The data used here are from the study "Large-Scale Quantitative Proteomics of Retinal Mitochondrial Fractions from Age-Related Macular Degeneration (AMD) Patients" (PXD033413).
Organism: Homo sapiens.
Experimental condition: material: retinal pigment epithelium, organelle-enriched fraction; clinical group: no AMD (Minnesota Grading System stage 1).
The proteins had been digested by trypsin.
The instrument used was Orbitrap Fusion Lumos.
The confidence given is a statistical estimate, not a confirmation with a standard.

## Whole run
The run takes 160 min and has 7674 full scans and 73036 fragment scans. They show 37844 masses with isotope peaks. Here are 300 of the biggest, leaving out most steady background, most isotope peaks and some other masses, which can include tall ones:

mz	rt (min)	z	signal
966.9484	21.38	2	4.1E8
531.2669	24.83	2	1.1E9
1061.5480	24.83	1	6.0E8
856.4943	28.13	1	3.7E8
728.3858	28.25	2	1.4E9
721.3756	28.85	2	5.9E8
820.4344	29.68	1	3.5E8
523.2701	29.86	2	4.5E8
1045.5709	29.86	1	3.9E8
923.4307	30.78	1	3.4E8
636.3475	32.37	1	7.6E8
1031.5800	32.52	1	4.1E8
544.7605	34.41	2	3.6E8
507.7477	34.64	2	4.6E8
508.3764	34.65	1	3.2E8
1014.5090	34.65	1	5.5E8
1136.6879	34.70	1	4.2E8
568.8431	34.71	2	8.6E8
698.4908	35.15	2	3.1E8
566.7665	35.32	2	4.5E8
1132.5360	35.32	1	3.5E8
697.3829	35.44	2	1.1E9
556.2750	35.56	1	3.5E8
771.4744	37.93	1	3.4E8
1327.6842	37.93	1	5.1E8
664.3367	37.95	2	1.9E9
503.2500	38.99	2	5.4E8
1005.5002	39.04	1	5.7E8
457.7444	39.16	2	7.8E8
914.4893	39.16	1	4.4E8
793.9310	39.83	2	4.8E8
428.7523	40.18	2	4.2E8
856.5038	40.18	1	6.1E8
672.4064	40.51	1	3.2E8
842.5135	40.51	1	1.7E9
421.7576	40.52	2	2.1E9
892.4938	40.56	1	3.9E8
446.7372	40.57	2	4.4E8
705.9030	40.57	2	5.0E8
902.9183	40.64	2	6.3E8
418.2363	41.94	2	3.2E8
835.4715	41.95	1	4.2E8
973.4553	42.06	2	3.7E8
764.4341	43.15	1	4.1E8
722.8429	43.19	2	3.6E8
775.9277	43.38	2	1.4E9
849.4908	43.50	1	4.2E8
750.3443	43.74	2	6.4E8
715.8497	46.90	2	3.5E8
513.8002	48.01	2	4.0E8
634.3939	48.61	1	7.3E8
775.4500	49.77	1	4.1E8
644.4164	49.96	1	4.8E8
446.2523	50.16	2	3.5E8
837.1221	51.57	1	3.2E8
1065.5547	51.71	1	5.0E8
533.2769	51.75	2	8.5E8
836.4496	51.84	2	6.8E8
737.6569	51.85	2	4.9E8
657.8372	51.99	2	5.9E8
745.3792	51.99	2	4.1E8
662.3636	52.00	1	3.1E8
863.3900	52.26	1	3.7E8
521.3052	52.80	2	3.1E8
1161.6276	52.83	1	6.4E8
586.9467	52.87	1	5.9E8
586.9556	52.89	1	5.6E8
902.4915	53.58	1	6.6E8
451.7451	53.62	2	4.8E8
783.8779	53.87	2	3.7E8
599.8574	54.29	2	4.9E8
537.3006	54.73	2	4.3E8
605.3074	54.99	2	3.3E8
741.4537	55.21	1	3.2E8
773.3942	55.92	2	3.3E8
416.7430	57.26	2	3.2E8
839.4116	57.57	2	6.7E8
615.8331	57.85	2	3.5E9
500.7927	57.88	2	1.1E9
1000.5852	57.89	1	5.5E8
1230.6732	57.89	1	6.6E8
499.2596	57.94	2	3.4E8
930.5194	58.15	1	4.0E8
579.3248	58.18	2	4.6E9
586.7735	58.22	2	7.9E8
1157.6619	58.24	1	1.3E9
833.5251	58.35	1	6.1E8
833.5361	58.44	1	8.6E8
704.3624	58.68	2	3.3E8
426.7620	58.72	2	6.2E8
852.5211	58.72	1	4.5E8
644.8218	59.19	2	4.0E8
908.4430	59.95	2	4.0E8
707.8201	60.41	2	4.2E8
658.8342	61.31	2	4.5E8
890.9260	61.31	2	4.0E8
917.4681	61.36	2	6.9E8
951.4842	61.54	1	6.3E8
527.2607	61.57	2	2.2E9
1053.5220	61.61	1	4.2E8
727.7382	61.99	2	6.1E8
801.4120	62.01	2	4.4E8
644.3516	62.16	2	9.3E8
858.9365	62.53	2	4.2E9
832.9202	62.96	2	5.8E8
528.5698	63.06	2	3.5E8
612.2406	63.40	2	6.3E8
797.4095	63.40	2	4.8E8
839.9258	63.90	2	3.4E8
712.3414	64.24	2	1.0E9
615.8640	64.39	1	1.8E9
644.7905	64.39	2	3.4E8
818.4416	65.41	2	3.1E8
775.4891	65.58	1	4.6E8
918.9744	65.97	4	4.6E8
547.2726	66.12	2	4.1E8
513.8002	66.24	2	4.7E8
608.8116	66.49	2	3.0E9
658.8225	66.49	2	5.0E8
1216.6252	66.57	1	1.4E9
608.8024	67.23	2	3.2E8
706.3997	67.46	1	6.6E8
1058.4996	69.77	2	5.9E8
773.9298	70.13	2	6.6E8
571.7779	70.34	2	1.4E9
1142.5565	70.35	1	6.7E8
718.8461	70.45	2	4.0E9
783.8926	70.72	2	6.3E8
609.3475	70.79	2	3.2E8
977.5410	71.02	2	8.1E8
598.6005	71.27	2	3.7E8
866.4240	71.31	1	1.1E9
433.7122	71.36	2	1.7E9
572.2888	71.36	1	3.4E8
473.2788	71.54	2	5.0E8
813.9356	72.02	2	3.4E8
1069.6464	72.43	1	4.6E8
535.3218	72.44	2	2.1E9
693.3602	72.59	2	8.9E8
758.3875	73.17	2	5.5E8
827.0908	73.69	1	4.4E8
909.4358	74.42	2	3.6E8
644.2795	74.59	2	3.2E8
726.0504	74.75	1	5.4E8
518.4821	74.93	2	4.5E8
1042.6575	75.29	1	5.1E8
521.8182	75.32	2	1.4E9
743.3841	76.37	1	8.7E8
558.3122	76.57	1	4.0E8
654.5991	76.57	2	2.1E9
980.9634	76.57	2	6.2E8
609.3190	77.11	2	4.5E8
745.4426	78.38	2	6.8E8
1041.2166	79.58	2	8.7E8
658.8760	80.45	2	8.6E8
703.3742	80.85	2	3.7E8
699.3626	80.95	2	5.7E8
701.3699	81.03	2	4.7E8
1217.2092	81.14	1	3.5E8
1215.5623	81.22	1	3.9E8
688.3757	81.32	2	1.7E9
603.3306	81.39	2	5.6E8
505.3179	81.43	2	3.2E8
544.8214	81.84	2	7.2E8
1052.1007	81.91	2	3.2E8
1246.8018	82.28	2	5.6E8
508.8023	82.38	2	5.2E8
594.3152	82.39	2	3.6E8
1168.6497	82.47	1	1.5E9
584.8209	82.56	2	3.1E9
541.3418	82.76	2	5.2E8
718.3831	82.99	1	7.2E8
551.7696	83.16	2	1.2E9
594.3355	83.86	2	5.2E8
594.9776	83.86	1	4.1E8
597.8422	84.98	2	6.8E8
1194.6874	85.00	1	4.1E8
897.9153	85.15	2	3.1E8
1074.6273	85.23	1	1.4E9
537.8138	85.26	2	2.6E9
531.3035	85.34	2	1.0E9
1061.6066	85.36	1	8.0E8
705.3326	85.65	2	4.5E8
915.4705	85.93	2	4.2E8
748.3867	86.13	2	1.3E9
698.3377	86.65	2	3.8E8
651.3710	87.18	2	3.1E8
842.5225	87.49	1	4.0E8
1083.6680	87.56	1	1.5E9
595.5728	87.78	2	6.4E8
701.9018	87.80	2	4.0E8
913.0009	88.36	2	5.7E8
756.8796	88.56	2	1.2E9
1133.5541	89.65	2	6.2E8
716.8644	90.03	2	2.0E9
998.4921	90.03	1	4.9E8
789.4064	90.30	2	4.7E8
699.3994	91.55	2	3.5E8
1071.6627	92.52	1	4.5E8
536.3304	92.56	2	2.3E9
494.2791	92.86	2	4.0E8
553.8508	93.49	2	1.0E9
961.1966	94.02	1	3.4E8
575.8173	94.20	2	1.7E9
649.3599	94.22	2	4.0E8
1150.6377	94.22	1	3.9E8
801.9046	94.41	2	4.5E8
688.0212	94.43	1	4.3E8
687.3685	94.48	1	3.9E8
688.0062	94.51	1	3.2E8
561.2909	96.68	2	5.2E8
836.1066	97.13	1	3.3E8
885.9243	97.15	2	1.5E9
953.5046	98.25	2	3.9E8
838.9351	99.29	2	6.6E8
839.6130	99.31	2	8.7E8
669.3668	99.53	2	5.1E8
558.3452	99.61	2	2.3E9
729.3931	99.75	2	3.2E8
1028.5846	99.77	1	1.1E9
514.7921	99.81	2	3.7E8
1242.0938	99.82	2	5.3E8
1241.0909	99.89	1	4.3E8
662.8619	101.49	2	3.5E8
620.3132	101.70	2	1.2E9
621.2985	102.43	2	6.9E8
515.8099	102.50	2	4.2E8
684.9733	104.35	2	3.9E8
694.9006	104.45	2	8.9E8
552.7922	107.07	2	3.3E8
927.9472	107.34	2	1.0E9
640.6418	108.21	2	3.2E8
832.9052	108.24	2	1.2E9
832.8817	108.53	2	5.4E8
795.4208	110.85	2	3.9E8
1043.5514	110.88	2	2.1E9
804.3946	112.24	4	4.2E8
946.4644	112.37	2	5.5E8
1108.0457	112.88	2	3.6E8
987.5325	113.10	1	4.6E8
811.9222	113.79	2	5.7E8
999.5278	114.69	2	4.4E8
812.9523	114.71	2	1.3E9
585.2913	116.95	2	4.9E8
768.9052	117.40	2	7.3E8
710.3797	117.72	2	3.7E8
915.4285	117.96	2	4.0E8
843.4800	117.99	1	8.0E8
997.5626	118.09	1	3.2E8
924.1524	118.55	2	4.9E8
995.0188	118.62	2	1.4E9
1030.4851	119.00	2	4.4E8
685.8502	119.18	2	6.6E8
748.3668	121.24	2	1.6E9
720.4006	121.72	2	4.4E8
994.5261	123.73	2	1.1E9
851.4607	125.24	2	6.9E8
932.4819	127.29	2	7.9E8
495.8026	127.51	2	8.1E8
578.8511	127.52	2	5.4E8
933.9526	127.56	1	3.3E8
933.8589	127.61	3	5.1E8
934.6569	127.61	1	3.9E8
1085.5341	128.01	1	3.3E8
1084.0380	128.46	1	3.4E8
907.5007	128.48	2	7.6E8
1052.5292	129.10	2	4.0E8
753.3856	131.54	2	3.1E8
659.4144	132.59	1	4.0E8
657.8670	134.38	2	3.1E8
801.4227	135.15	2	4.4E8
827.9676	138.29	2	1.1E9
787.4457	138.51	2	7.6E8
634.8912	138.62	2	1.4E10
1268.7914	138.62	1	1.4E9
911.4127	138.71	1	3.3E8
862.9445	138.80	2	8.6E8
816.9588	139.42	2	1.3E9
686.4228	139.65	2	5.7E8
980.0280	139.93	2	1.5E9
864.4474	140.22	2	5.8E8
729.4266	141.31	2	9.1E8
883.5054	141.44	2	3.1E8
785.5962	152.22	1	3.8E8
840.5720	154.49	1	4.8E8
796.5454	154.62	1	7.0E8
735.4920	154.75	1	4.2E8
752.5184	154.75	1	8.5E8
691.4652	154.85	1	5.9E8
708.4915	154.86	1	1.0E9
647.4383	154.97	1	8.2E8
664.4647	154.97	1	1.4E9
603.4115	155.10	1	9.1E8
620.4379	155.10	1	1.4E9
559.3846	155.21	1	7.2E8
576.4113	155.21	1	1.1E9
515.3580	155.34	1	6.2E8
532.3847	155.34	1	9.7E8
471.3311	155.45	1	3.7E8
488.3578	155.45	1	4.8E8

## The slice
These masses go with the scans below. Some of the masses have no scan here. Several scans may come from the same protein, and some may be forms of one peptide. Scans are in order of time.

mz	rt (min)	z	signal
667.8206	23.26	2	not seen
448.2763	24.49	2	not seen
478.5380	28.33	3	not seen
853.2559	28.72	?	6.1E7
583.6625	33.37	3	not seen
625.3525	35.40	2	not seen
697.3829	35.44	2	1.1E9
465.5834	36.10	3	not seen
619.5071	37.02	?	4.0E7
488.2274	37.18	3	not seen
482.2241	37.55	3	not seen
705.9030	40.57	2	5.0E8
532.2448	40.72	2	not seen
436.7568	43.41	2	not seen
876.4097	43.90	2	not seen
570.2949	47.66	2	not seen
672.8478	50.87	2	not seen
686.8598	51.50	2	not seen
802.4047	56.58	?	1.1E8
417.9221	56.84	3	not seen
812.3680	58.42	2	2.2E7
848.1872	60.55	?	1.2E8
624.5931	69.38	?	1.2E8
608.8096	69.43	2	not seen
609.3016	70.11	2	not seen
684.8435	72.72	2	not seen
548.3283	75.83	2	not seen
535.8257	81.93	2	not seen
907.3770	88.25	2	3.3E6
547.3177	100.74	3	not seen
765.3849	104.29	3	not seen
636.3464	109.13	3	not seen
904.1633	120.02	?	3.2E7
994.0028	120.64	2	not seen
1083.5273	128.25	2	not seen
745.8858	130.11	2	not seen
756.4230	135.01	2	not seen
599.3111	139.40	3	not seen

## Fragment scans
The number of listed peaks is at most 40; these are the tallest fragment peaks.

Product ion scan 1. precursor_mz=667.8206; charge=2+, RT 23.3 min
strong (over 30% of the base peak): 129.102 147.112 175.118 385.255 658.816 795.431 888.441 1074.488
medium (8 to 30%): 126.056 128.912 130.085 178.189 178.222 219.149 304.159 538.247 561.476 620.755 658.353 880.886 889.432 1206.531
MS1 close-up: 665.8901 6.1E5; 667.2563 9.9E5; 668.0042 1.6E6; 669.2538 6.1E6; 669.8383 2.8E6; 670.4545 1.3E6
Fragment assignments: y1+ +R at 175.12 | y2+ +E at 304.16 | y8+ at 888.44 | y11+ +GTC[+57.0215] at 1206.53 | precursor-H2O++ at 658.82
Plausible peptides:
1. KGTC[+57.0215]PSTLGEER [0.90]
Protein: Probable thioesterase PNKD (PNKD, Q8N490)

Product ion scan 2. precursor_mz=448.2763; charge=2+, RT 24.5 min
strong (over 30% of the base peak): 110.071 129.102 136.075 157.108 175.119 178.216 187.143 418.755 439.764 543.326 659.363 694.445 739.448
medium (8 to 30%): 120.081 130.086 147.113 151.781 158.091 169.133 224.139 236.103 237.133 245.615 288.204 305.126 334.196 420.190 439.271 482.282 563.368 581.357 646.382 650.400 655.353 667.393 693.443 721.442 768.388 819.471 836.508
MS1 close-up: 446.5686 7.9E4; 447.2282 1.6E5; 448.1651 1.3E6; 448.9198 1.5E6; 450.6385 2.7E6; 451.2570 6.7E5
Fragment assignments: y1+ +R at 175.12 | y5+ at 543.33 | y7+ +PV at 739.45 | b5+ at 563.37 | b6+ +S at 650.40 | b7+ +A at 721.44 | y1-H2O+ at 157.11 | y1-NH3+ at 158.09 | b2-NH3+ at 237.13 | a7+ at 693.44 | precursor-H2O++ at 439.27 | precursor-NH3++ at 439.76
Plausible peptides:
1. RPVPLSAR [0.98]
Protein: Serine protease 33 (PRSS33, Q8NF86)

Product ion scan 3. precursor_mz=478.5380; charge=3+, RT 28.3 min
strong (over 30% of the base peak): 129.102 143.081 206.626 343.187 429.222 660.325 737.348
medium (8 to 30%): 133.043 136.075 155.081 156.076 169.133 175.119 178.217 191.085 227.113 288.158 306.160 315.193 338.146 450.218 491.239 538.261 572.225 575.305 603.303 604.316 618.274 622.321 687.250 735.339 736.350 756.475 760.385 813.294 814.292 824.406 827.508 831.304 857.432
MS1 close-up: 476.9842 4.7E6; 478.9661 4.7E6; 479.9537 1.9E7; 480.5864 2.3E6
Fragment assignments: y1+ +H at 156.08 | y2+ +A at 227.11 | y5+ +GC[+57.0215]Q at 572.23 | y6+ +D at 687.25 | y8+ +GS at 831.30 | b2+ +RW at 343.19 | b4+ +PY at 603.30 | b5+ +G at 660.33 | y3-NH3+ at 338.15 | y8-H2O+ at 813.29 | a2+ at 315.19 | a4+ at 575.31 | C(cam) immonium at 133.04 | Y immonium at 136.08
Plausible peptides:
1. RWPYGSDGC[+57.0215]QAH [0.99]
Protein: RPE-retinal G protein-coupled receptor (RGR, P47804)

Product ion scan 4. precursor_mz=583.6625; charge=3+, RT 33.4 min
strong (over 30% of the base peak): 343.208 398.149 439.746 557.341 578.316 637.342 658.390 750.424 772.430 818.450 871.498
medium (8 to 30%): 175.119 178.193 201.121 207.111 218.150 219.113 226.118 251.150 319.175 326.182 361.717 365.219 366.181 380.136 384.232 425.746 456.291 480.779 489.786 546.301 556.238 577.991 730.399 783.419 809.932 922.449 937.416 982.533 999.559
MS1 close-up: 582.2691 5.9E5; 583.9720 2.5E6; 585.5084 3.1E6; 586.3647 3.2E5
Fragment assignments: y1+ +R at 175.12 | y3+ +PA at 343.21 | y4+ +L at 456.29 | y5+ +T at 557.34 | y6+ +T at 658.39 | y7+ +N at 772.43 | y8+ +V at 871.50 | y9+ +Q at 999.56 | y15++ at 818.45 | b6+ at 637.34 | b6++ at 319.18 | b7+ +L at 750.42 | b8++ +Q at 439.75 | b10++ +VN at 546.30 | y3-NH3+ at 326.18 | y9-NH3+ at 982.53 | y15-NH3++ at 809.93 | precursor-NH3+++ at 577.99
Plausible peptides:
1. LGKSGH[+57.0215]LQVNTTLPAR [0.45]
2. LGK[+57.0215]SGHLQVNTTLPAR [0.30]
Protein: RPE-retinal G protein-coupled receptor (RGR, P47804), if the peptide is right

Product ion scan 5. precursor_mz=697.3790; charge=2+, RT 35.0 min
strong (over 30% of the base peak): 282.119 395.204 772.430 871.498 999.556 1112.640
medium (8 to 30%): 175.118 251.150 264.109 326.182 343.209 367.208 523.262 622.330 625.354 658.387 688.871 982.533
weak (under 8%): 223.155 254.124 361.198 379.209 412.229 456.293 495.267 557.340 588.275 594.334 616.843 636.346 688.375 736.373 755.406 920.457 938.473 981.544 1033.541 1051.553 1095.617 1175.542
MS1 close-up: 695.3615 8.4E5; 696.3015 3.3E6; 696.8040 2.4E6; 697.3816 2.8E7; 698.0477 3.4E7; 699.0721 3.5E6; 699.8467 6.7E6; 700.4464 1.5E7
Fragment assignments: y1+ +R at 175.12 | y3+ +PA at 343.21 | y4+ +L at 456.29 | y5+ +T at 557.34 | y6+ +T at 658.39 | y7+ +N at 772.43 | y8+ +V at 871.50 | y9+ +Q at 999.56 | y10+ +L at 1112.64 | y11++ +H at 625.35 | b3+ +SGH at 282.12 | b4+ +L at 395.20 | b5+ +Q at 523.26 | b6+ +V at 622.33 | b7+ +N at 736.37 | b9+ +TT at 938.47 | b10+ +L at 1051.55 | y3-NH3+ at 326.18 | y7-NH3+ at 755.41 | y9-H2O+ at 981.54 | y9-NH3+ at 982.53 | y10-NH3+ at 1095.62 | y11-NH3++ at 616.84 | b3-H2O+ at 264.11 | b9-H2O+ at 920.46 | b10-H2O+ at 1033.54 | a3+ at 254.12 | a4+ at 367.21 | a5+ at 495.27 | a6+ at 594.33 | precursor-H2O++ at 688.38 | precursor-NH3++ at 688.87 | HL-CO internal at 223.16 | HL internal at 251.15 | HLQ internal at 379.21
Plausible peptides:
1. SGHLQVNTTLPAR [0.99]
Protein: RPE-retinal G protein-coupled receptor (RGR, P47804)

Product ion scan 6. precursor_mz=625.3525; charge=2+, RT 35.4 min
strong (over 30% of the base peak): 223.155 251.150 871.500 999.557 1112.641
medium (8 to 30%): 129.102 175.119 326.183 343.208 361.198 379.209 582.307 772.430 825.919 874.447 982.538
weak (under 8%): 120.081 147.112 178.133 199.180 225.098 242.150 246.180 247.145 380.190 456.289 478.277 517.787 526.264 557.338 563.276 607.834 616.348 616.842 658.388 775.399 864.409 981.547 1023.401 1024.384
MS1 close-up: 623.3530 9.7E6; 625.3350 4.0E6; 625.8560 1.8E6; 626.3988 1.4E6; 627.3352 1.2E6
Against scan 5, the neutral mass is about 144.05 Da lighter. Shared peaks include that scan's y3+, y4+, y5+, y6+, y7+, y8+, y9+ and y10+. Shifted by that mass: that scan's b4+ to 251.15 (b2+ here), b5+ to 379.21 (b3+ here), b6+ to 478.28 (b4+ here).
Fragment assignments: y1+ +R at 175.12 | y3+ +PA at 343.21 | y4+ +L at 456.29 | y5+ +T at 557.34 | y6+ +T at 658.39 | y7+ +N at 772.43 | y8+ +V at 871.50 | y9+ +Q at 999.56 | y10+ +L at 1112.64 | b2+ +HL at 251.15 | b3+ +Q at 379.21 | b4+ +V at 478.28 | y3-NH3+ at 326.18 | y9-H2O+ at 981.55 | y9-NH3+ at 982.54 | b3-H2O+ at 361.20 | a2+ at 223.16 | precursor-H2O++ at 616.35 | precursor-NH3++ at 616.84 | LQ internal at 242.15
Plausible peptides:
1. HLQVNTTLPAR [0.99]
Protein: RPE-retinal G protein-coupled receptor (RGR, P47804)

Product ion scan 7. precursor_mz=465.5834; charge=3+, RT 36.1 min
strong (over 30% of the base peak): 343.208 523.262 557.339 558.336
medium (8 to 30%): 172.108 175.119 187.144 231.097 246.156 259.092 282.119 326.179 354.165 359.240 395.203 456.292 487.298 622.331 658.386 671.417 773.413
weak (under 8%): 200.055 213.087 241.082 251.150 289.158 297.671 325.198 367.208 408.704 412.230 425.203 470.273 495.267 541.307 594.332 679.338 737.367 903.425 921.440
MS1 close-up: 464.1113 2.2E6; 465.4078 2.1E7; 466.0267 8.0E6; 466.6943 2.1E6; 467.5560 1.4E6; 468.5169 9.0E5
Against scan 5, this peptide measures about 0.98 Da heavier. Shared peaks include that scan's b4+, b5+, b6+, y1+, y3+, y4+, y5+ and y6+. Moved by the same mass: scan 5's y7+ to 773.41.
Fragment assignments: y1+ +R at 175.12 | y2+ +A at 246.16 | y3+ +P at 343.21 | y3++ at 172.11 | y4+ +L at 456.29 | y5+ +T at 557.34 | y6+ +T at 658.39 | y7+ +N[+0.9840] at 773.41 | b3+ +SGH at 282.12 | b4+ +L at 395.20 | b5+ +Q at 523.26 | b6+ +V at 622.33 | y3-H2O+ at 325.20 | y3-NH3+ at 326.18 | b9-H2O+ at 921.44 | a4+ at 367.21 | a5+ at 495.27 | a6+ at 594.33 | HL internal at 251.15
Plausible peptides:
1. SGHLQVN[+0.9840]TTLPAR [0.99]
Protein: RPE-retinal G protein-coupled receptor (RGR, P47804)

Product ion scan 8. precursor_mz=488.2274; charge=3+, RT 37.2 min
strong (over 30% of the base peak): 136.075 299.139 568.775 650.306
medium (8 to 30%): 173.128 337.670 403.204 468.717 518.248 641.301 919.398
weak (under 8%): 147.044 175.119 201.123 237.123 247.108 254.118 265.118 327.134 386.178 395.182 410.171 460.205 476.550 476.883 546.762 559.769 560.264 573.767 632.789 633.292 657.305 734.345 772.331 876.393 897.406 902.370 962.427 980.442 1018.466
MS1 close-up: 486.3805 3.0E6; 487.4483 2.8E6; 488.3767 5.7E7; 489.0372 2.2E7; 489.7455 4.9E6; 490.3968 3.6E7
Fragment assignments: y1+ +R at 175.12 | y3+ +NN at 403.20 | y5++ +RD at 337.67 | y6++ +D at 395.18 | y7++ +F at 468.72 | y8++ +V at 518.25 | y9++ +T at 568.78 | y10++ +Y at 650.31 | b2+ +YY at 327.13 | y3-NH3+ at 386.18 | y5-NH3+ at 657.31 | y6-NH3+ at 772.33 | y7-NH3+ at 919.40 | y7-NH3++ at 460.21 | y8-NH3+ at 1018.47 | y9-H2O++ at 559.77 | y9-NH3++ at 560.26 | y10-H2O++ at 641.30 | b3-H2O+ at 410.17 | a2+ at 299.14 | TV-CO internal at 173.13 | TV internal at 201.12 | YT-CO internal at 237.12 | YT-H2O internal at 247.11 | YT internal at 265.12 | Y immonium at 136.08
Plausible peptides:
1. YYTVFDRDNNR [0.99]
Protein: Cathepsin D (CTSD, P07339)

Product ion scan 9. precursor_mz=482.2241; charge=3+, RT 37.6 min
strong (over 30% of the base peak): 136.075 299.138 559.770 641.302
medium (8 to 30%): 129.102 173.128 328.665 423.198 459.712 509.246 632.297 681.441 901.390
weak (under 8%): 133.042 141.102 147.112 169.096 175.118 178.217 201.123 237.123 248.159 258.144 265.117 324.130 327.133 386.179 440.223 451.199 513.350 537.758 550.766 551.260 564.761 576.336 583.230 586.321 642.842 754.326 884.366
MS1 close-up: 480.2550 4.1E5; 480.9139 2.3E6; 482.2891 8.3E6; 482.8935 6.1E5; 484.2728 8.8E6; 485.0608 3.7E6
Against scan 8, this peptide measures about 18.01 Da lighter. Shared peaks include scan 8's b2+ and y1+. Moved by the same mass, divided by the ion's charge: scan 8's y5++ to 328.67, y6++ to 386.18, y7++ to 459.71, y8++ to 509.25, y9++ to 559.77.
Fragment assignments: y1+ +R at 175.12 | y5++ at 328.67 | y6++ +D at 386.18 | y7++ +F at 459.71 | y8++ +V at 509.25 | y9++ +T at 559.77 | y10++ +Y at 641.30 | b2+ +YY at 327.13 | y6-NH3+ at 754.33 | y7-NH3+ at 901.39 | y7-NH3++ at 451.20 | y9-H2O++ at 550.77 | y9-NH3++ at 551.26 | y10-H2O++ at 632.30 | a2+ at 299.14 | TV-CO internal at 173.13 | TV internal at 201.12 | YT-CO internal at 237.12 | YT internal at 265.12 | Y immonium at 136.08
Plausible peptides:
1. YYTVFDRD[-18.0106]NNR [0.80]
Protein: Cathepsin D (CTSD, P07339), if the peptide is right

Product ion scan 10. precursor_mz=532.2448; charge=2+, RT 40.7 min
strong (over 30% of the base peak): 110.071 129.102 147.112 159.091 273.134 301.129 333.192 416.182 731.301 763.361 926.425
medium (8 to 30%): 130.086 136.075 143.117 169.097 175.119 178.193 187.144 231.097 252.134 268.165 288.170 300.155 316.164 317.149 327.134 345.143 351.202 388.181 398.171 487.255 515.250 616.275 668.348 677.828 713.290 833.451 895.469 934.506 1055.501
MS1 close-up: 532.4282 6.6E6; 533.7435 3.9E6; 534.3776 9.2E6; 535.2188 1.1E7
Fragment assignments: y1+ +K at 147.11 | y2+ +W at 333.19 | y6+ at 763.36 | y7+ +Y at 926.43 | b2+ +HY at 301.13 | b5+ +SLD at 616.28 | b6+ +D at 731.30 | y1-H2O+ at 129.10 | y1-NH3+ at 130.09 | y2-NH3+ at 316.16 | b6-H2O+ at 713.29 | a2+ at 273.13 | H immonium at 110.07 | Y immonium at 136.08 | W immonium at 159.09
Plausible peptides:
1. HYSLDDWK [0.99]
Protein: GMP reductase 1 (GMPR, P36959)

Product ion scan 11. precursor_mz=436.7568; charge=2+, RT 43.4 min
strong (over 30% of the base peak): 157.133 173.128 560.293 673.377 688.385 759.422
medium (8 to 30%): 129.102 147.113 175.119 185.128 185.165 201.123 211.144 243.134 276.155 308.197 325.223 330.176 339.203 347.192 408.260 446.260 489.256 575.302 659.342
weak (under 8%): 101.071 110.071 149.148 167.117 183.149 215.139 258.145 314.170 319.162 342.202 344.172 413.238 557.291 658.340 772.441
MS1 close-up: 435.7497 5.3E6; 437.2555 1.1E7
Fragment assignments: y1+ +K at 147.11 | y2+ +E at 276.16 | y3+ +A at 347.19 | y4+ +V at 446.26 | y5+ +E at 575.30 | y6+ +L at 688.39 | y7+ +A at 759.42 | b2+ +LA at 185.13 | y1-H2O+ at 129.10 | y2-H2O+ at 258.15 | y5-H2O+ at 557.29 | b2-H2O+ at 167.12 | a2+ at 157.13 | ALE internal at 314.17 | LEV internal at 342.20 | ALEV internal at 413.24
Plausible peptides:
1. LALEVAEK [0.99]
Protein: Trafficking protein particle complex subunit 4 (TRAPPC4, Q9Y296)
Likely also present: TVIAQWR [z=2] - y1+ at 175.12 | b2+ at 201.12 | y3+ at 489.26 | y4+ at 560.29 | y5+ at 673.38 | y6+ at 772.44

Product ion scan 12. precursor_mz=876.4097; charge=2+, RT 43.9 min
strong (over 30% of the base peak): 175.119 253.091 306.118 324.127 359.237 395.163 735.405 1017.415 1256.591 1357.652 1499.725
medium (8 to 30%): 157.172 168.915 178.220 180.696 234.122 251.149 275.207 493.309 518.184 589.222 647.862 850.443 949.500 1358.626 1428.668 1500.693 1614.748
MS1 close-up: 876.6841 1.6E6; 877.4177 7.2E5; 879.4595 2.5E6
Fragment assignments: y2+ +KK at 275.21 | y4+ +AF at 493.31 | y7+ +AGN at 735.41 | y8+ +D at 850.44 | y9+ +V at 949.50 | y11+ +C[+57.0215]F at 1256.59 | y12+ +T at 1357.65 | y13+ +A at 1428.67 | y14+ +A at 1499.73 | y15+ +D at 1614.75 | b2+ +HD at 253.09 | b3+ +A at 324.13 | b4+ +A at 395.16 | b9+ at 1017.42 | b3-H2O+ at 306.12
Plausible peptides:
1. HDAATC[+57.0215]FVDAGNAFKK [0.99]
Protein: Alpha-soluble NSF attachment protein (NAPA, P54920)

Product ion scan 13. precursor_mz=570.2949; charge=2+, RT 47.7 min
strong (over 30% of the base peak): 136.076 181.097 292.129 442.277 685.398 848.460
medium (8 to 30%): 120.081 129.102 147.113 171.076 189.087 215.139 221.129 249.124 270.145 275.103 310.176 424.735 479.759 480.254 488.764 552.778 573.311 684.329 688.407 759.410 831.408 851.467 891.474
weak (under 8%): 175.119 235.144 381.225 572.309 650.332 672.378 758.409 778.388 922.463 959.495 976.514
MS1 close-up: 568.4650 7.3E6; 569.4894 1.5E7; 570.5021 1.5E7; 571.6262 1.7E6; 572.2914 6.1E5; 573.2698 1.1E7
Fragment assignments: y1+ +R at 175.12 | y4+ +PLG at 442.28 | y6+ +DK at 685.40 | y7+ +Y at 848.46 | y7++ at 424.74 | y8+ +Q at 976.51 | y8++ at 488.76 | b2+ +YQ at 292.13 | y8-NH3+ at 959.50 | y8-H2O++ at 479.76 | y8-NH3++ at 480.25 | b2-NH3+ at 275.10 | Y immonium at 136.08
Plausible peptides:
1. YQYDKPLGR [0.99]
Protein: Peroxisomal bifunctional enzyme (EHHADH, Q08426)

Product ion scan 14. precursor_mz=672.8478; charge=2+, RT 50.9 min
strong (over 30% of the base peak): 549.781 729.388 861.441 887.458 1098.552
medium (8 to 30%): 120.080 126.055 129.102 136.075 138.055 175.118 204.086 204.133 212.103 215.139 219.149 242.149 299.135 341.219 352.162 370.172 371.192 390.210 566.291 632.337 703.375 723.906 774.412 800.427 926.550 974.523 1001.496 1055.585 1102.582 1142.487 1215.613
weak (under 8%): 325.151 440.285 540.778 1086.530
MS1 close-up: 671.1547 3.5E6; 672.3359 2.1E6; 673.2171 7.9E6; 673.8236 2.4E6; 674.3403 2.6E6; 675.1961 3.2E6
Fragment assignments: y1+ +R at 175.12 | y4+ +GGT at 390.21 | y6+ +LE at 632.34 | y7+ +P at 729.39 | y8+ +A at 800.43 | y9+ +S at 887.46 | y10+ +N at 1001.50 | y11+ +P at 1098.55 | y11++ at 549.78 | y11-H2O++ at 540.78 | a2+ at 219.15 | PN internal at 212.10 | PNS internal at 299.14 | PNSA internal at 370.17 | F immonium at 120.08
Plausible peptides:
1. VFPNSAPLEGGTR [0.99]
Protein: Hepatocyte growth factor receptor (MET, P08581)

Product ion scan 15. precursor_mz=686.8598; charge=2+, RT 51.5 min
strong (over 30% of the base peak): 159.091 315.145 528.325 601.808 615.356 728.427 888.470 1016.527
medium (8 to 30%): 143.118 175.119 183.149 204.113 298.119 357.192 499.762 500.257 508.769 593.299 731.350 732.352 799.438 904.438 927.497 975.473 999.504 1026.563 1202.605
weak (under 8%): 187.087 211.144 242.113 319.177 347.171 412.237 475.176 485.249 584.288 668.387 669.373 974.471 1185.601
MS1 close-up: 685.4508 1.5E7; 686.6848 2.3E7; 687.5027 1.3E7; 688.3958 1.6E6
Fragment assignments: y1+ +R at 175.12 | y4+ +PQK at 528.33 | y5+ +S at 615.36 | y7+ +C[+57.0215]L at 888.47 | y8+ +Q at 1016.53 | y8++ at 508.77 | y9+ +W at 1202.61 | y9++ at 601.81 | b3+ +GIW at 357.19 | b4+ +Q at 485.25 | y8-NH3+ at 999.50 | y8-H2O++ at 499.76 | y8-NH3++ at 500.26 | y9-NH3++ at 593.30 | a2+ at 143.12 | WQ internal at 315.15 | WQC[+57.0215] internal at 475.18 | W immonium at 159.09
Plausible peptides:
1. GIWQC[+57.0215]LSPQKR [0.99]
Protein: RPE-retinal G protein-coupled receptor (RGR, P47804)

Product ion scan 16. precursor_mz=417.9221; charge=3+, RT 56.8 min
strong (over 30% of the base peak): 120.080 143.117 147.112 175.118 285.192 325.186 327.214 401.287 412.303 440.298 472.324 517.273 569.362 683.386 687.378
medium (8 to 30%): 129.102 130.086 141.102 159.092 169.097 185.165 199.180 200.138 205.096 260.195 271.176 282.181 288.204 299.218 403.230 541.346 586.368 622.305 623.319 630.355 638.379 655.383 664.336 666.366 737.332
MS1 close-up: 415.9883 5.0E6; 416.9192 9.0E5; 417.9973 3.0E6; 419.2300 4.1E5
Fragment assignments: y1+ +R at 175.12 | y2+ +L at 288.20 | y3+ +L at 401.29 | y4+ +A at 472.32 | y5++ +P at 285.19 | b3+ +RGL at 327.21 | b4+ +I at 440.30 | b6+ +EN at 683.39 | y2-NH3+ at 271.18 | a3+ at 299.22 | a4+ at 412.30 | PAL internal at 282.18
Plausible peptides:
1. RGLIENPALLR [0.99]
Protein: NADH dehydrogenase [ubiquinone] 1 beta subcomplex subunit 4 (NDUFB4, O95168)

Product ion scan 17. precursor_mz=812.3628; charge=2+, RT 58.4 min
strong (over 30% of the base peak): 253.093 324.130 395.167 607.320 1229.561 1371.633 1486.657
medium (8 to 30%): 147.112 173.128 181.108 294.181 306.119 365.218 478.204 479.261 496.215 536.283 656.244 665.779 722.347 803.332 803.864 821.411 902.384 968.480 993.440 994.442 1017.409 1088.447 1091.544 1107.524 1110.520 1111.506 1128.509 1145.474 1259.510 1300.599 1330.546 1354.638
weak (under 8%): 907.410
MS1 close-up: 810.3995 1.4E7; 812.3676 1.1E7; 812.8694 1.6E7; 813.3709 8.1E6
Compared with scan 12, this peptide measures about 128.09 Da lighter. Shared peaks include scan 12's b2+, b3+, b4+ and b9+. Shifted by that mass: scan 12's y2+ to 147.11 (y1+ here), y4+ to 365.22 (y3+ here), y7+ to 607.32 (y6+ here), y8+ to 722.35 (y7+ here), y9+ to 821.41 (y8+ here).
Fragment assignments: y1+ +K at 147.11 | y2+ +F at 294.18 | y3+ +A at 365.22 | y4+ +N at 479.26 | y5+ +G at 536.28 | y6+ +A at 607.32 | y7+ +D at 722.35 | y8+ +V at 821.41 | y9+ +F at 968.48 | y10+ +C[+57.0215] at 1128.51 | y11+ +T at 1229.56 | y12+ +A at 1300.60 | y13+ +A at 1371.63 | y14+ +D at 1486.66 | b2+ +HD at 253.09 | b3+ +A at 324.13 | b4+ +A at 395.17 | b5+ +T at 496.22 | b6+ +C[+57.0215] at 656.24 | b8+ +FV at 902.38 | b9+ +D at 1017.41 | b10+ +A at 1088.45 | b11+ +G at 1145.47 | b12+ +N at 1259.51 | b13+ +A at 1330.55 | b13++ at 665.78 | b3-H2O+ at 306.12 | b5-H2O+ at 478.20
Plausible peptides:
1. HDAATC[+57.0215]FVDAGNAFK [0.99]
Protein: Alpha-soluble NSF attachment protein (NAPA, P54920)

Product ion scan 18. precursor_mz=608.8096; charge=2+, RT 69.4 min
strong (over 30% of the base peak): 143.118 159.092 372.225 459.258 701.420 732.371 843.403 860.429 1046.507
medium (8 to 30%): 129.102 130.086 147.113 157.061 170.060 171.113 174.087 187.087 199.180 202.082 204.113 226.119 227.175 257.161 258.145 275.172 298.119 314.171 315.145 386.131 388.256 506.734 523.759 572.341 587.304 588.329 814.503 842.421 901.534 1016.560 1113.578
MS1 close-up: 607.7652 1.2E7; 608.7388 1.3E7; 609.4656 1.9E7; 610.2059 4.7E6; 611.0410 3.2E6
Compared with scan 15, the neutral mass is about 156.10 Da lighter. Moved by the same mass: that scan's y4+ to 372.23 (y3+ here), y5+ to 459.26 (y4+ here), y7+ to 732.37 (y6+ here), y8+ to 860.43 (y7+ here), y9+ to 1046.51 (y8+ here).
Fragment assignments: y1+ +K at 147.11 | y2+ +Q at 275.17 | y3+ +P at 372.23 | y4+ +S at 459.26 | y5+ +L at 572.34 | y6+ +C[+57.0215] at 732.37 | y7+ +Q at 860.43 | y8+ +W at 1046.51 | y8++ at 523.76 | b2+ +GI at 171.11 | y1-H2O+ at 129.10 | y1-NH3+ at 130.09 | y2-H2O+ at 257.16 | y2-NH3+ at 258.15 | y7-H2O+ at 842.42 | y7-NH3+ at 843.40 | a2+ at 143.12 | PQ internal at 226.12 | WQ internal at 315.15 | W immonium at 159.09
Plausible peptides:
1. GIWQC[+57.0215]LSPQK [0.99]
Protein: RPE-retinal G protein-coupled receptor (RGR, P47804)
Likely also present: NSDSILEAIQK [z=2] - b2+ at 202.08 | y3+ at 388.26 | y6+ at 701.42 | y7+ at 814.50 | y8+ at 901.53 | y9+ at 1016.56

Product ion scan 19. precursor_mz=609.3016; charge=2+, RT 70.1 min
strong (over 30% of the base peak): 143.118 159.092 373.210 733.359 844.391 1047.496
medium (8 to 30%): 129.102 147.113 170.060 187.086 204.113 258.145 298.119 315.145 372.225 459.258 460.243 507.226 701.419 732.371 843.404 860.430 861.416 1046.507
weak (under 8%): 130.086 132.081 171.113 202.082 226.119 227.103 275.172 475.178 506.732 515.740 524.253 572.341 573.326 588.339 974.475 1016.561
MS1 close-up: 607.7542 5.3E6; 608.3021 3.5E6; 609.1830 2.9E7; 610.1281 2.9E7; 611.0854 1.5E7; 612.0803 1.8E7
Relative to scan 18, the neutral mass is about 0.98 Da heavier. Shared peaks include scan 18's b2+ and y1+. Moved by the same mass: that scan's y3+ to 373.21, y4+ to 460.24, y5+ to 573.33, y6+ to 733.36, y7+ to 861.42.
Fragment assignments: y1+ +K at 147.11 | y3+ +PQ[+0.9840] at 373.21 | y4+ +S at 460.24 | y5+ +L at 573.33 | y6+ +C[+57.0215] at 733.36 | y7+ +Q at 861.42 | y8+ +W at 1047.50 | y8++ at 524.25 | b2+ +GI at 171.11 | y1-H2O+ at 129.10 | y1-NH3+ at 130.09 | y2-H2O+ at 258.15 | y7-H2O+ at 843.40 | y7-NH3+ at 844.39 | y8-NH3++ at 515.74 | a2+ at 143.12 | PQ[+0.9840] internal at 227.10 | WQ internal at 315.15 | WQC[+57.0215] internal at 475.18 | W immonium at 159.09
Plausible peptides:
1. GIWQC[+57.0215]LSPQ[+0.9840]K [0.50]
2. GIWQ[+0.9840]C[+57.0215]LSPQK [0.25]
Protein: RPE-retinal G protein-coupled receptor (RGR, P47804), if the peptide is right

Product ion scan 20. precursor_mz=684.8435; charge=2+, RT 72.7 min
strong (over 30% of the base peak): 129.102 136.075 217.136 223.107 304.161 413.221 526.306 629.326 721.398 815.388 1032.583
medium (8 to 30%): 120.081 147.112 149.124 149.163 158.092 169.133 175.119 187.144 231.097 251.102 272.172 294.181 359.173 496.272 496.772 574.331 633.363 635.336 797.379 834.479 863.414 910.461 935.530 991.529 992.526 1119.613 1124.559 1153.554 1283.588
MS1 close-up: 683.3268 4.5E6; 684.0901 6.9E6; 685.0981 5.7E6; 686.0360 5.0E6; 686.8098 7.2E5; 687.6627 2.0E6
Fragment assignments: y1+ +R at 175.12 | y2+ +E at 304.16 | y9+ at 1124.56 | y1-NH3+ at 158.09 | a2+ at 217.14 | F immonium at 120.08
Plausible peptides:
1. IMETFKIDSER [0.90]
Protein: Protocadherin-18 (PCDH18, Q9HCL0)
Likely also present: SYSPTLFAQTVR [z=2] - b2+ at 251.10 | y5+ at 574.33 | y6+ at 721.40 | y7+ at 834.48 | y8+ at 935.53 | y9+ at 1032.58 | y10+ at 1119.61

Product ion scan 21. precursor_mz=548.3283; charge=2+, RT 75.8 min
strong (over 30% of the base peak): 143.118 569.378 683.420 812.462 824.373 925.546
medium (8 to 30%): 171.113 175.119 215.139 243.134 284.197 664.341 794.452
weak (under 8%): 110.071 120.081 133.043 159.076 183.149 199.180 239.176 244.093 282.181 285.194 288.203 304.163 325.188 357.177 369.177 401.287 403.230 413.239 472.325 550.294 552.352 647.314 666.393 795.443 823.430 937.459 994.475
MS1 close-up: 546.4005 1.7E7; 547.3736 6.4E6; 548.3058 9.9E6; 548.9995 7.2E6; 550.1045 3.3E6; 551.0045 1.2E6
Compared with scan 16, this peptide measures about 156.10 Da lighter. Shared peaks include scan 16's y1+, y2+, y3+, y4+ and y5++. Moved by the same mass: that scan's b3+ to 171.11 (b2+ here), b4+ to 284.20 (b3+ here).
Fragment assignments: y1+ +R at 175.12 | y2+ +L at 288.20 | y3+ +L at 401.29 | y4+ +A at 472.33 | y5+ +P at 569.38 | y5++ at 285.19 | y6+ +N at 683.42 | y7+ +E at 812.46 | y8+ +I at 925.55 | b2+ +GL at 171.11 | b3+ +I at 284.20 | b4+ +E at 413.24 | y5-NH3+ at 552.35 | y6-NH3+ at 666.39 | y7-H2O+ at 794.45 | y7-NH3+ at 795.44 | a2+ at 143.12 | IE-CO internal at 215.14 | IE internal at 243.13 | EN internal at 244.09 | PAL internal at 282.18 | IEN internal at 357.18
Plausible peptides:
1. GLIENPALLR [0.99]
Protein: NADH dehydrogenase [ubiquinone] 1 beta subcomplex subunit 4 (NDUFB4, O95168)

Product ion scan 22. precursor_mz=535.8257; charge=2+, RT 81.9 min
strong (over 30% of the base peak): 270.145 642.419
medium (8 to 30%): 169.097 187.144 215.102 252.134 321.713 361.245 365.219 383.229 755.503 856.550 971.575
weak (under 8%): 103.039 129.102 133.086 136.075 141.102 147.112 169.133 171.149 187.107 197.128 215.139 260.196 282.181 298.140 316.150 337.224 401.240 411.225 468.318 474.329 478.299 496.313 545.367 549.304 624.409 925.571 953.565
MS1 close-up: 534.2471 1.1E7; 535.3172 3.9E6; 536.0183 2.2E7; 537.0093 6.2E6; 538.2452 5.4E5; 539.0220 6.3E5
Fragment assignments: y1+ +K at 147.11 | y2+ +L at 260.20 | y3+ +T at 361.25 | y4+ +I at 474.33 | y5+ +A at 545.37 | y6+ +P at 642.42 | y6++ at 321.71 | y7+ +L at 755.50 | y8+ +T at 856.55 | y9+ +S[+27.9949] at 971.58 | b2+ +VS[+27.9949] at 215.10 | b3+ +T at 316.15 | y1-H2O+ at 129.10 | y6-H2O+ at 624.41 | y9-H2O+ at 953.57 | b3-H2O+ at 298.14 | b4-H2O+ at 411.23 | a2+ at 187.11 | PA-CO internal at 141.10 | PA internal at 169.10 | TL-CO internal at 187.14 | TL-H2O internal at 197.13 | TL internal at 215.14 | LPA internal at 282.18 | TLPA internal at 383.23 | PAITL internal at 496.31
Plausible peptides:
1. VS[+27.9949]TLPAITLK [0.85]
Protein: Cathepsin D (CTSD, P07339)

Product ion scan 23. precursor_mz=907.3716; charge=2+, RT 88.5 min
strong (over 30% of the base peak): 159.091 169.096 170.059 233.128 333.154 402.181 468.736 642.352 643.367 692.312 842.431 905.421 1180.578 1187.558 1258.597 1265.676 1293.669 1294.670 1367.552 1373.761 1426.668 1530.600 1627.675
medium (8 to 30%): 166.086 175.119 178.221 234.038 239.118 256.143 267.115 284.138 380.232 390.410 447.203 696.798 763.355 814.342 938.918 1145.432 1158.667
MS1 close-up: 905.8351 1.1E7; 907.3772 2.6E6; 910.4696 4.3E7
Fragment assignments: y1+ +F at 166.09 | y6+ at 692.31 | y7+ +A at 763.36 | y13+ at 1367.55 | y14+ +Y at 1530.60 | y15+ +P at 1627.68 | y15++ at 814.34 | b2+ +WP at 284.14 | b3+ +Y at 447.20 | y3-H2O+ at 333.15 | a2+ at 256.14 | W immonium at 159.09
Plausible peptides:
1. WPYGSDGC[+57.0215]QAHGFQGF [0.90]
Protein: RPE-retinal G protein-coupled receptor (RGR, P47804)

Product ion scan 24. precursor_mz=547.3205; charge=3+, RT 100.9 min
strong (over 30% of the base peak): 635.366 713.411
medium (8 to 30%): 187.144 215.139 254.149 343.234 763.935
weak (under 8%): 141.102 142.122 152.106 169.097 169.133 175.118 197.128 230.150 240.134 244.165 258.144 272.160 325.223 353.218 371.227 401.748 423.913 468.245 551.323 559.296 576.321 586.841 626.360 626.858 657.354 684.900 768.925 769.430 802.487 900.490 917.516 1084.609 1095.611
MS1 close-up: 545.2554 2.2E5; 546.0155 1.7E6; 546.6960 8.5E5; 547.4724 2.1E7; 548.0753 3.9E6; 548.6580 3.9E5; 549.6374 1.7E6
Fragment assignments: y1+ +R at 175.12 | y5+ at 576.32 | y7+ +LI at 802.49 | y7++ at 401.75 | y8+ +D at 917.52 | y10++ +AL at 551.32 | y11++ +A at 586.84 | y12++ +P at 635.37 | y13++ +V at 684.90 | y14++ +G at 713.41 | y15++ +T at 763.94 | b2+ +LT at 215.14 | b3+ +G at 272.16 | b4+ +V at 371.23 | y5-NH3+ at 559.30 | y8-NH3+ at 900.49 | y10-NH3+ at 1084.61 | y12-H2O++ at 626.36 | y12-NH3++ at 626.86 | b2-H2O+ at 197.13 | b3-H2O+ at 254.15 | b4-H2O+ at 353.22 | a2+ at 187.14 | a3+ at 244.17 | a4+ at 343.23 | PA-CO internal at 141.10 | PA internal at 169.10 | PAA internal at 240.13 | TGV internal at 258.14 | PAALD internal at 468.25
Plausible peptides:
1. LTGVPAALDLITSGRR [0.99]
Protein: Peroxisomal bifunctional enzyme (EHHADH, Q08426)

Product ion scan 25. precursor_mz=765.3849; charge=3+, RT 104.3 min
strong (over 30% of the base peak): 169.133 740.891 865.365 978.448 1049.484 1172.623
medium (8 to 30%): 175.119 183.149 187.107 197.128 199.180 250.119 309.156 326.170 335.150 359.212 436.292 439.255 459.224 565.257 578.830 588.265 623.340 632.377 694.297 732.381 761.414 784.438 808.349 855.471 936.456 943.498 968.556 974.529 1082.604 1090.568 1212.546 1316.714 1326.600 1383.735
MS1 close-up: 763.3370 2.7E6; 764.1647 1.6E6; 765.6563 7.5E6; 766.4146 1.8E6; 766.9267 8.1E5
Fragment assignments: y1+ +R at 175.12 | y2+ +C[+57.0215] at 335.15 | y4+ +MV at 565.26 | y5+ +E at 694.30 | y6+ +N at 808.35 | y7+ +G at 865.37 | y8+ +L at 978.45 | y9+ +A at 1049.48 | y10+ +Y at 1212.55 | y11+ +N at 1326.60 | b3+ +KMV at 359.21 | b7+ at 784.44 | b8+ +A at 855.47 | b9+ +I at 968.56 | b10+ +N at 1082.60 | b11++ +Y at 623.34 | b12+ +A at 1316.71 | VP-CO internal at 169.13 | VP internal at 197.13
Plausible peptides:
1. KMVPTINAINYALGNEMVC[+57.0215]R [0.99]
Protein: RPE-retinal G protein-coupled receptor (RGR, P47804)

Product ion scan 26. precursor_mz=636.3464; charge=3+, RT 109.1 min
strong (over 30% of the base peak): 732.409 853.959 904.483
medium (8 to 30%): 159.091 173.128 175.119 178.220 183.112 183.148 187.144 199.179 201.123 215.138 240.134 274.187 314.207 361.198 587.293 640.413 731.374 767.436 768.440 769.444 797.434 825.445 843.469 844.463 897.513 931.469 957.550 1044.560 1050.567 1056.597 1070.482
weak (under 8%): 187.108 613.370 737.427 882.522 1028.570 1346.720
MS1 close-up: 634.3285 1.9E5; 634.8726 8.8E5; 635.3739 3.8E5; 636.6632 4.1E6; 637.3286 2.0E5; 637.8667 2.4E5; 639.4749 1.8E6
Fragment assignments: y1+ +R at 175.12 | y2+ +W at 361.20 | y4+ +PE at 587.29 | y6+ +PL at 797.43 | y9+ +PGV at 1050.57 | y13++ at 732.41 | y14++ +W at 825.45 | y15++ +G at 853.96 | y16++ +T at 904.48 | b2+ +VT at 201.12 | b2-H2O+ at 183.11 | b3-H2O+ at 240.13 | a2+ at 173.13 | W immonium at 159.09
Plausible peptides:
1. VTGWGSLRPGVPLPEWR [0.99]
Protein: Serine protease 33 (PRSS33, Q8NF86)

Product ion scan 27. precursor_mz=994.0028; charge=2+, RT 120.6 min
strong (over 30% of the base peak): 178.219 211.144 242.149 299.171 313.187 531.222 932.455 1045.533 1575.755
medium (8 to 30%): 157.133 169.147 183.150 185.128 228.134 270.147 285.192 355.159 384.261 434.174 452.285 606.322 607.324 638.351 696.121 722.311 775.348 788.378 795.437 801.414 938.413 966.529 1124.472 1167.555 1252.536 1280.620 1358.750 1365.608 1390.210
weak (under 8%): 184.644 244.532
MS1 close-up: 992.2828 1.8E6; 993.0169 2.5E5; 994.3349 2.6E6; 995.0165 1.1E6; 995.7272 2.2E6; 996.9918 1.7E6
Fragment assignments: y4+ at 531.22 | y6+ +MI at 775.35 | y7+ +Y at 938.41 | y9+ +GE at 1124.47 | y10+ +Q at 1252.54 | y11+ +I at 1365.61 | y13+ +PL at 1575.76 | y13++ at 788.38 | b2+ +AI at 185.13 | b3+ +G at 242.15 | b4+ +A at 313.19 | a2+ at 157.13 | a4+ at 285.19 | PL-CO internal at 183.15 | PL internal at 211.14 | GAV internal at 228.13 | IQG internal at 299.17 | PLIQ internal at 452.29 | PLIQGE internal at 638.35
Plausible peptides:
1. AIGAVPLIQGEYMIP[+15.9949]C[+57.0215]E[-18.0106]K [0.90]
Protein: Cathepsin D (CTSD, P07339)

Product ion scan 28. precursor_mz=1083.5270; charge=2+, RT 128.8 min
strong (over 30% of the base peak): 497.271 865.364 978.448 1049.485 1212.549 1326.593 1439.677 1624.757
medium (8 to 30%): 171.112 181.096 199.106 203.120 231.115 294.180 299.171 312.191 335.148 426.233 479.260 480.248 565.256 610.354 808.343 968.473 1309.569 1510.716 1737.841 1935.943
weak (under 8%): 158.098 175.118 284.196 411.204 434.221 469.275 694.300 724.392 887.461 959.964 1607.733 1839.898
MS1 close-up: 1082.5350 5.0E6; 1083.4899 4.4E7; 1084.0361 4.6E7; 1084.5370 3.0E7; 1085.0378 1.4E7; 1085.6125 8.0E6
Compared with scan 25, the neutral mass is about 128.09 Da lighter. Shared peaks include scan 25's y4+, y5+, y6+, y7+, y8+, y9+, y10+ and y11+. Shifted by that mass: that scan's b3+ to 231.12 (b2+ here).
Fragment assignments: y1+ +R at 175.12 | y2+ +C[+57.0215] at 335.15 | y3+ +V at 434.22 | y4+ +M at 565.26 | y5+ +E at 694.30 | y6+ +N at 808.34 | y7+ +G at 865.36 | y8+ +L at 978.45 | y9+ +A at 1049.49 | y10+ +Y at 1212.55 | y11+ +N at 1326.59 | y12+ +I at 1439.68 | y13+ +A at 1510.72 | y14+ +N at 1624.76 | y15+ +I at 1737.84 | y17+ +PT at 1935.94 | y17++ at 968.47 | b2+ +MV at 231.12 | y11-NH3+ at 1309.57 | y14-NH3+ at 1607.73 | y17-NH3++ at 959.96 | b4-H2O+ at 411.20 | a2+ at 203.12 | LG internal at 171.11 | PT-H2O internal at 181.10 | PT internal at 199.11 | PTI-H2O internal at 294.18 | INA internal at 299.17 | PTI internal at 312.19 | PTIN internal at 426.23 | PTINA internal at 497.27 | PTINAI internal at 610.35
Plausible peptides:
1. MVPTINAINYALGNEMVC[+57.0215]R [0.99]
Protein: RPE-retinal G protein-coupled receptor (RGR, P47804)

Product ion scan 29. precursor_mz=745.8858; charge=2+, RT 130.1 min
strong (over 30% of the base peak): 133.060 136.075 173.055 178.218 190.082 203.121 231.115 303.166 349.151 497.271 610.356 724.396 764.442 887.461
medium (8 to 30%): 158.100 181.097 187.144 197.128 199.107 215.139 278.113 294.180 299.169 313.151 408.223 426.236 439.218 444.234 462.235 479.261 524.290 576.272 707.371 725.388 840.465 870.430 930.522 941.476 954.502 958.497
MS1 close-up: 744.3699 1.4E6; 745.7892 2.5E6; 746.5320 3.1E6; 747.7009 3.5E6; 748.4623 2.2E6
Relative to scan 28, this peptide measures about 675.28 Da lighter. Shared peaks include that scan's b2+. Shifted by that mass: scan 28's y6+ to 133.06 (y1+ here), y7+ to 190.08 (y2+ here), y8+ to 303.17 (y3+ here).
Fragment assignments: y1+ +N at 133.06 | y2+ +G at 190.08 | y3+ +L at 303.17 | b2+ +MV at 231.12 | b8+ at 840.47 | b9+ +N at 954.50 | y2-NH3+ at 173.06 | b5-H2O+ at 524.29 | a2+ at 203.12 | PT-H2O internal at 181.10 | TI-CO internal at 187.14 | VP internal at 197.13 | PT internal at 199.11 | TI internal at 215.14 | NY internal at 278.11 | INA internal at 299.17 | NYA internal at 349.15 | PTIN internal at 426.24 | AINY internal at 462.24 | PTINA internal at 497.27 | PTINAI internal at 610.36 | Y immonium at 136.08
Plausible peptides:
1. MVPTINAINYALGN [0.90]
Protein: RPE-retinal G protein-coupled receptor (RGR, P47804)

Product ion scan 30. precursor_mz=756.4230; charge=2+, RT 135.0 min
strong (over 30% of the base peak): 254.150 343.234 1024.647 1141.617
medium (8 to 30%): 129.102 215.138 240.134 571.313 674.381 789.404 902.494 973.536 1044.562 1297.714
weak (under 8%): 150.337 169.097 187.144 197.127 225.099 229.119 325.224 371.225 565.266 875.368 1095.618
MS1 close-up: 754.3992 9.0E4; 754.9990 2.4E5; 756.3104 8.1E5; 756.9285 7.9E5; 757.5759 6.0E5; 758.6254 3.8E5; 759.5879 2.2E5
Relative to scan 24, this peptide measures about 128.11 Da lighter. Shared peaks include that scan's b2+ and b4+. Shifted by that mass, divided by the ion's charge: that scan's y7+ to 674.38 (y6+ here), y8+ to 789.40 (y7+ here), y12++ to 571.31 (y11++ here).
Fragment assignments: y6+ at 674.38 | y7+ +D at 789.40 | y8+ +L at 902.49 | y9+ +A at 973.54 | y10+ +A at 1044.56 | y11+ +P at 1141.62 | y11++ at 571.31 | y13+ +GV at 1297.71 | b2+ +LT at 215.14 | b4+ +GV at 371.23 | b2-H2O+ at 197.13 | b3-H2O+ at 254.15 | a2+ at 187.14 | a4+ at 343.23 | PA internal at 169.10 | LD internal at 229.12 | PAA internal at 240.13
Plausible peptides:
1. LTGVPAALDLITS[+27.9949]GR [0.60]
2. LTGVPAALDLIT[+27.9949]SGR [0.25]
Protein: Peroxisomal bifunctional enzyme (EHHADH, Q08426)

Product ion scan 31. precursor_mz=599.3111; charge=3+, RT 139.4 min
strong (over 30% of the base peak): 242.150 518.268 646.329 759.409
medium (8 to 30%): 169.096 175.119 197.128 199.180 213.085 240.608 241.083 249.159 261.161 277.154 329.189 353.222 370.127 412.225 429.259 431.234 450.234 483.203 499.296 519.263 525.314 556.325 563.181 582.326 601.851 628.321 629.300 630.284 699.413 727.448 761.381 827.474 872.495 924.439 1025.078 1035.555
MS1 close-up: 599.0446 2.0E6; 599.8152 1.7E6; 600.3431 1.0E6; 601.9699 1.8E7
Fragment assignments: y1+ +R at 175.12 | y4+ +GQA at 431.23 | y5+ +S at 518.27 | y6+ +Q at 646.33 | y7+ +L at 759.41 | y8+ +L at 872.50 | y9+ +Y at 1035.56 | b6+ at 761.38 | b7+ +Y at 924.44 | y6-H2O+ at 628.32 | y6-NH3+ at 629.30 | b2-H2O+ at 241.08 | b3-H2O+ at 370.13 | b4-H2O+ at 483.20 | b5-H2O+ at 630.28 | LQ internal at 242.15 | LY-CO internal at 249.16 | LF internal at 261.16 | LY internal at 277.15
Plausible peptides:
1. EEELFLYLLQSGQAR [0.99]
Protein: Peroxisomal bifunctional enzyme (EHHADH, Q08426)

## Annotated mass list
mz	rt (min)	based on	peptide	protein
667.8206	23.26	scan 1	KGTC[+57.0215]PSTLGEER	PNKD
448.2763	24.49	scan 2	RPVPLSAR	PRSS33
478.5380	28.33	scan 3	RWPYGSDGC[+57.0215]QAH	RGR
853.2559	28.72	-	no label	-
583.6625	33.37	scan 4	LGKSGH[+57.0215]LQVNTTLPAR (only a guess)	RGR, if the peptide is right
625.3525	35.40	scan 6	HLQVNTTLPAR	RGR
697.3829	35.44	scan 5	SGHLQVNTTLPAR	RGR
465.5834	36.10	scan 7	SGHLQVN[+0.9840]TTLPAR	RGR
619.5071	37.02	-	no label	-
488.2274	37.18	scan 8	YYTVFDRDNNR	CTSD
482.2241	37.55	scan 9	YYTVFDRD[-18.0106]NNR (uncertain)	CTSD, if the peptide is right
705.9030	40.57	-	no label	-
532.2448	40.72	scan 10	HYSLDDWK	GMPR
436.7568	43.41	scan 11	LALEVAEK	TRAPPC4
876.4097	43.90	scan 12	HDAATC[+57.0215]FVDAGNAFKK	NAPA
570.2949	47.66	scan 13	YQYDKPLGR	EHHADH
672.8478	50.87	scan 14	VFPNSAPLEGGTR	MET
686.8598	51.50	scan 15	GIWQC[+57.0215]LSPQKR	RGR
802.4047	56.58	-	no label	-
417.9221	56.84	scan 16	RGLIENPALLR	NDUFB4
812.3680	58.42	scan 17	HDAATC[+57.0215]FVDAGNAFK	NAPA
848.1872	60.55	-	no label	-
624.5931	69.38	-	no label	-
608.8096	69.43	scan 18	GIWQC[+57.0215]LSPQK	RGR
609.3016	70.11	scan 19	GIWQC[+57.0215]LSPQ[+0.9840]K (uncertain)	RGR, if the peptide is right
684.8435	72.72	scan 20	IMETFKIDSER	PCDH18
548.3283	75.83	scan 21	GLIENPALLR	NDUFB4
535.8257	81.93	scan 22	VS[+27.9949]TLPAITLK	CTSD
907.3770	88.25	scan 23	WPYGSDGC[+57.0215]QAHGFQGF	RGR
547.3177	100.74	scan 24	LTGVPAALDLITSGRR	EHHADH
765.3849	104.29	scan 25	KMVPTINAINYALGNEMVC[+57.0215]R	RGR
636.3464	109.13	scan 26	VTGWGSLRPGVPLPEWR	PRSS33
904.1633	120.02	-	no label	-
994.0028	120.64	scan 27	AIGAVPLIQGEYMIP[+15.9949]C[+57.0215]E[-18.0106]K	CTSD
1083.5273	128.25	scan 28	MVPTINAINYALGNEMVC[+57.0215]R	RGR
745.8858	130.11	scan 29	MVPTINAINYALGN	RGR
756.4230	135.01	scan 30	LTGVPAALDLITS[+27.9949]GR (site uncertain)	EHHADH
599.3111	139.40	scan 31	EEELFLYLLQSGQAR	EHHADH

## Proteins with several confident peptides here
- Scans 2 and 26: 2 peptides of Serine protease 33 (PRSS33, Q8NF86). These scans cover residues 134-141 and 162-178 of its 280 residues.
- Scans 3, 5, 6, 7, 15, 18, 23, 25, 28 and 29: 9 peptides of RPE-retinal G protein-coupled receptor (RGR, P47804). These scans cover residues 80-96, 206-218 and 255-285 of its 291 residues. Scans 4 and 19 may belong here too.
- Scans 8, 22 and 27: 3 peptides of Cathepsin D (CTSD, P07339). These scans cover residues 314-341 and 393-403 of its 412 residues. Scan 9 may belong here too.
- Scans 12 and 17: 2 peptides of Alpha-soluble NSF attachment protein (NAPA, P54920). These scans cover residues 79-94 of its 295 residues.
- Scans 13, 24, 30 and 31: 4 peptides of Peroxisomal bifunctional enzyme (EHHADH, Q08426). These scans cover residues 142-157, 252-266 and 580-588 of its 723 residues.
- Scans 16 and 21: 2 peptides of NADH dehydrogenase [ubiquinone] 1 beta subcomplex subunit 4 (NDUFB4, O95168). These scans cover residues 57-67 of its 129 residues.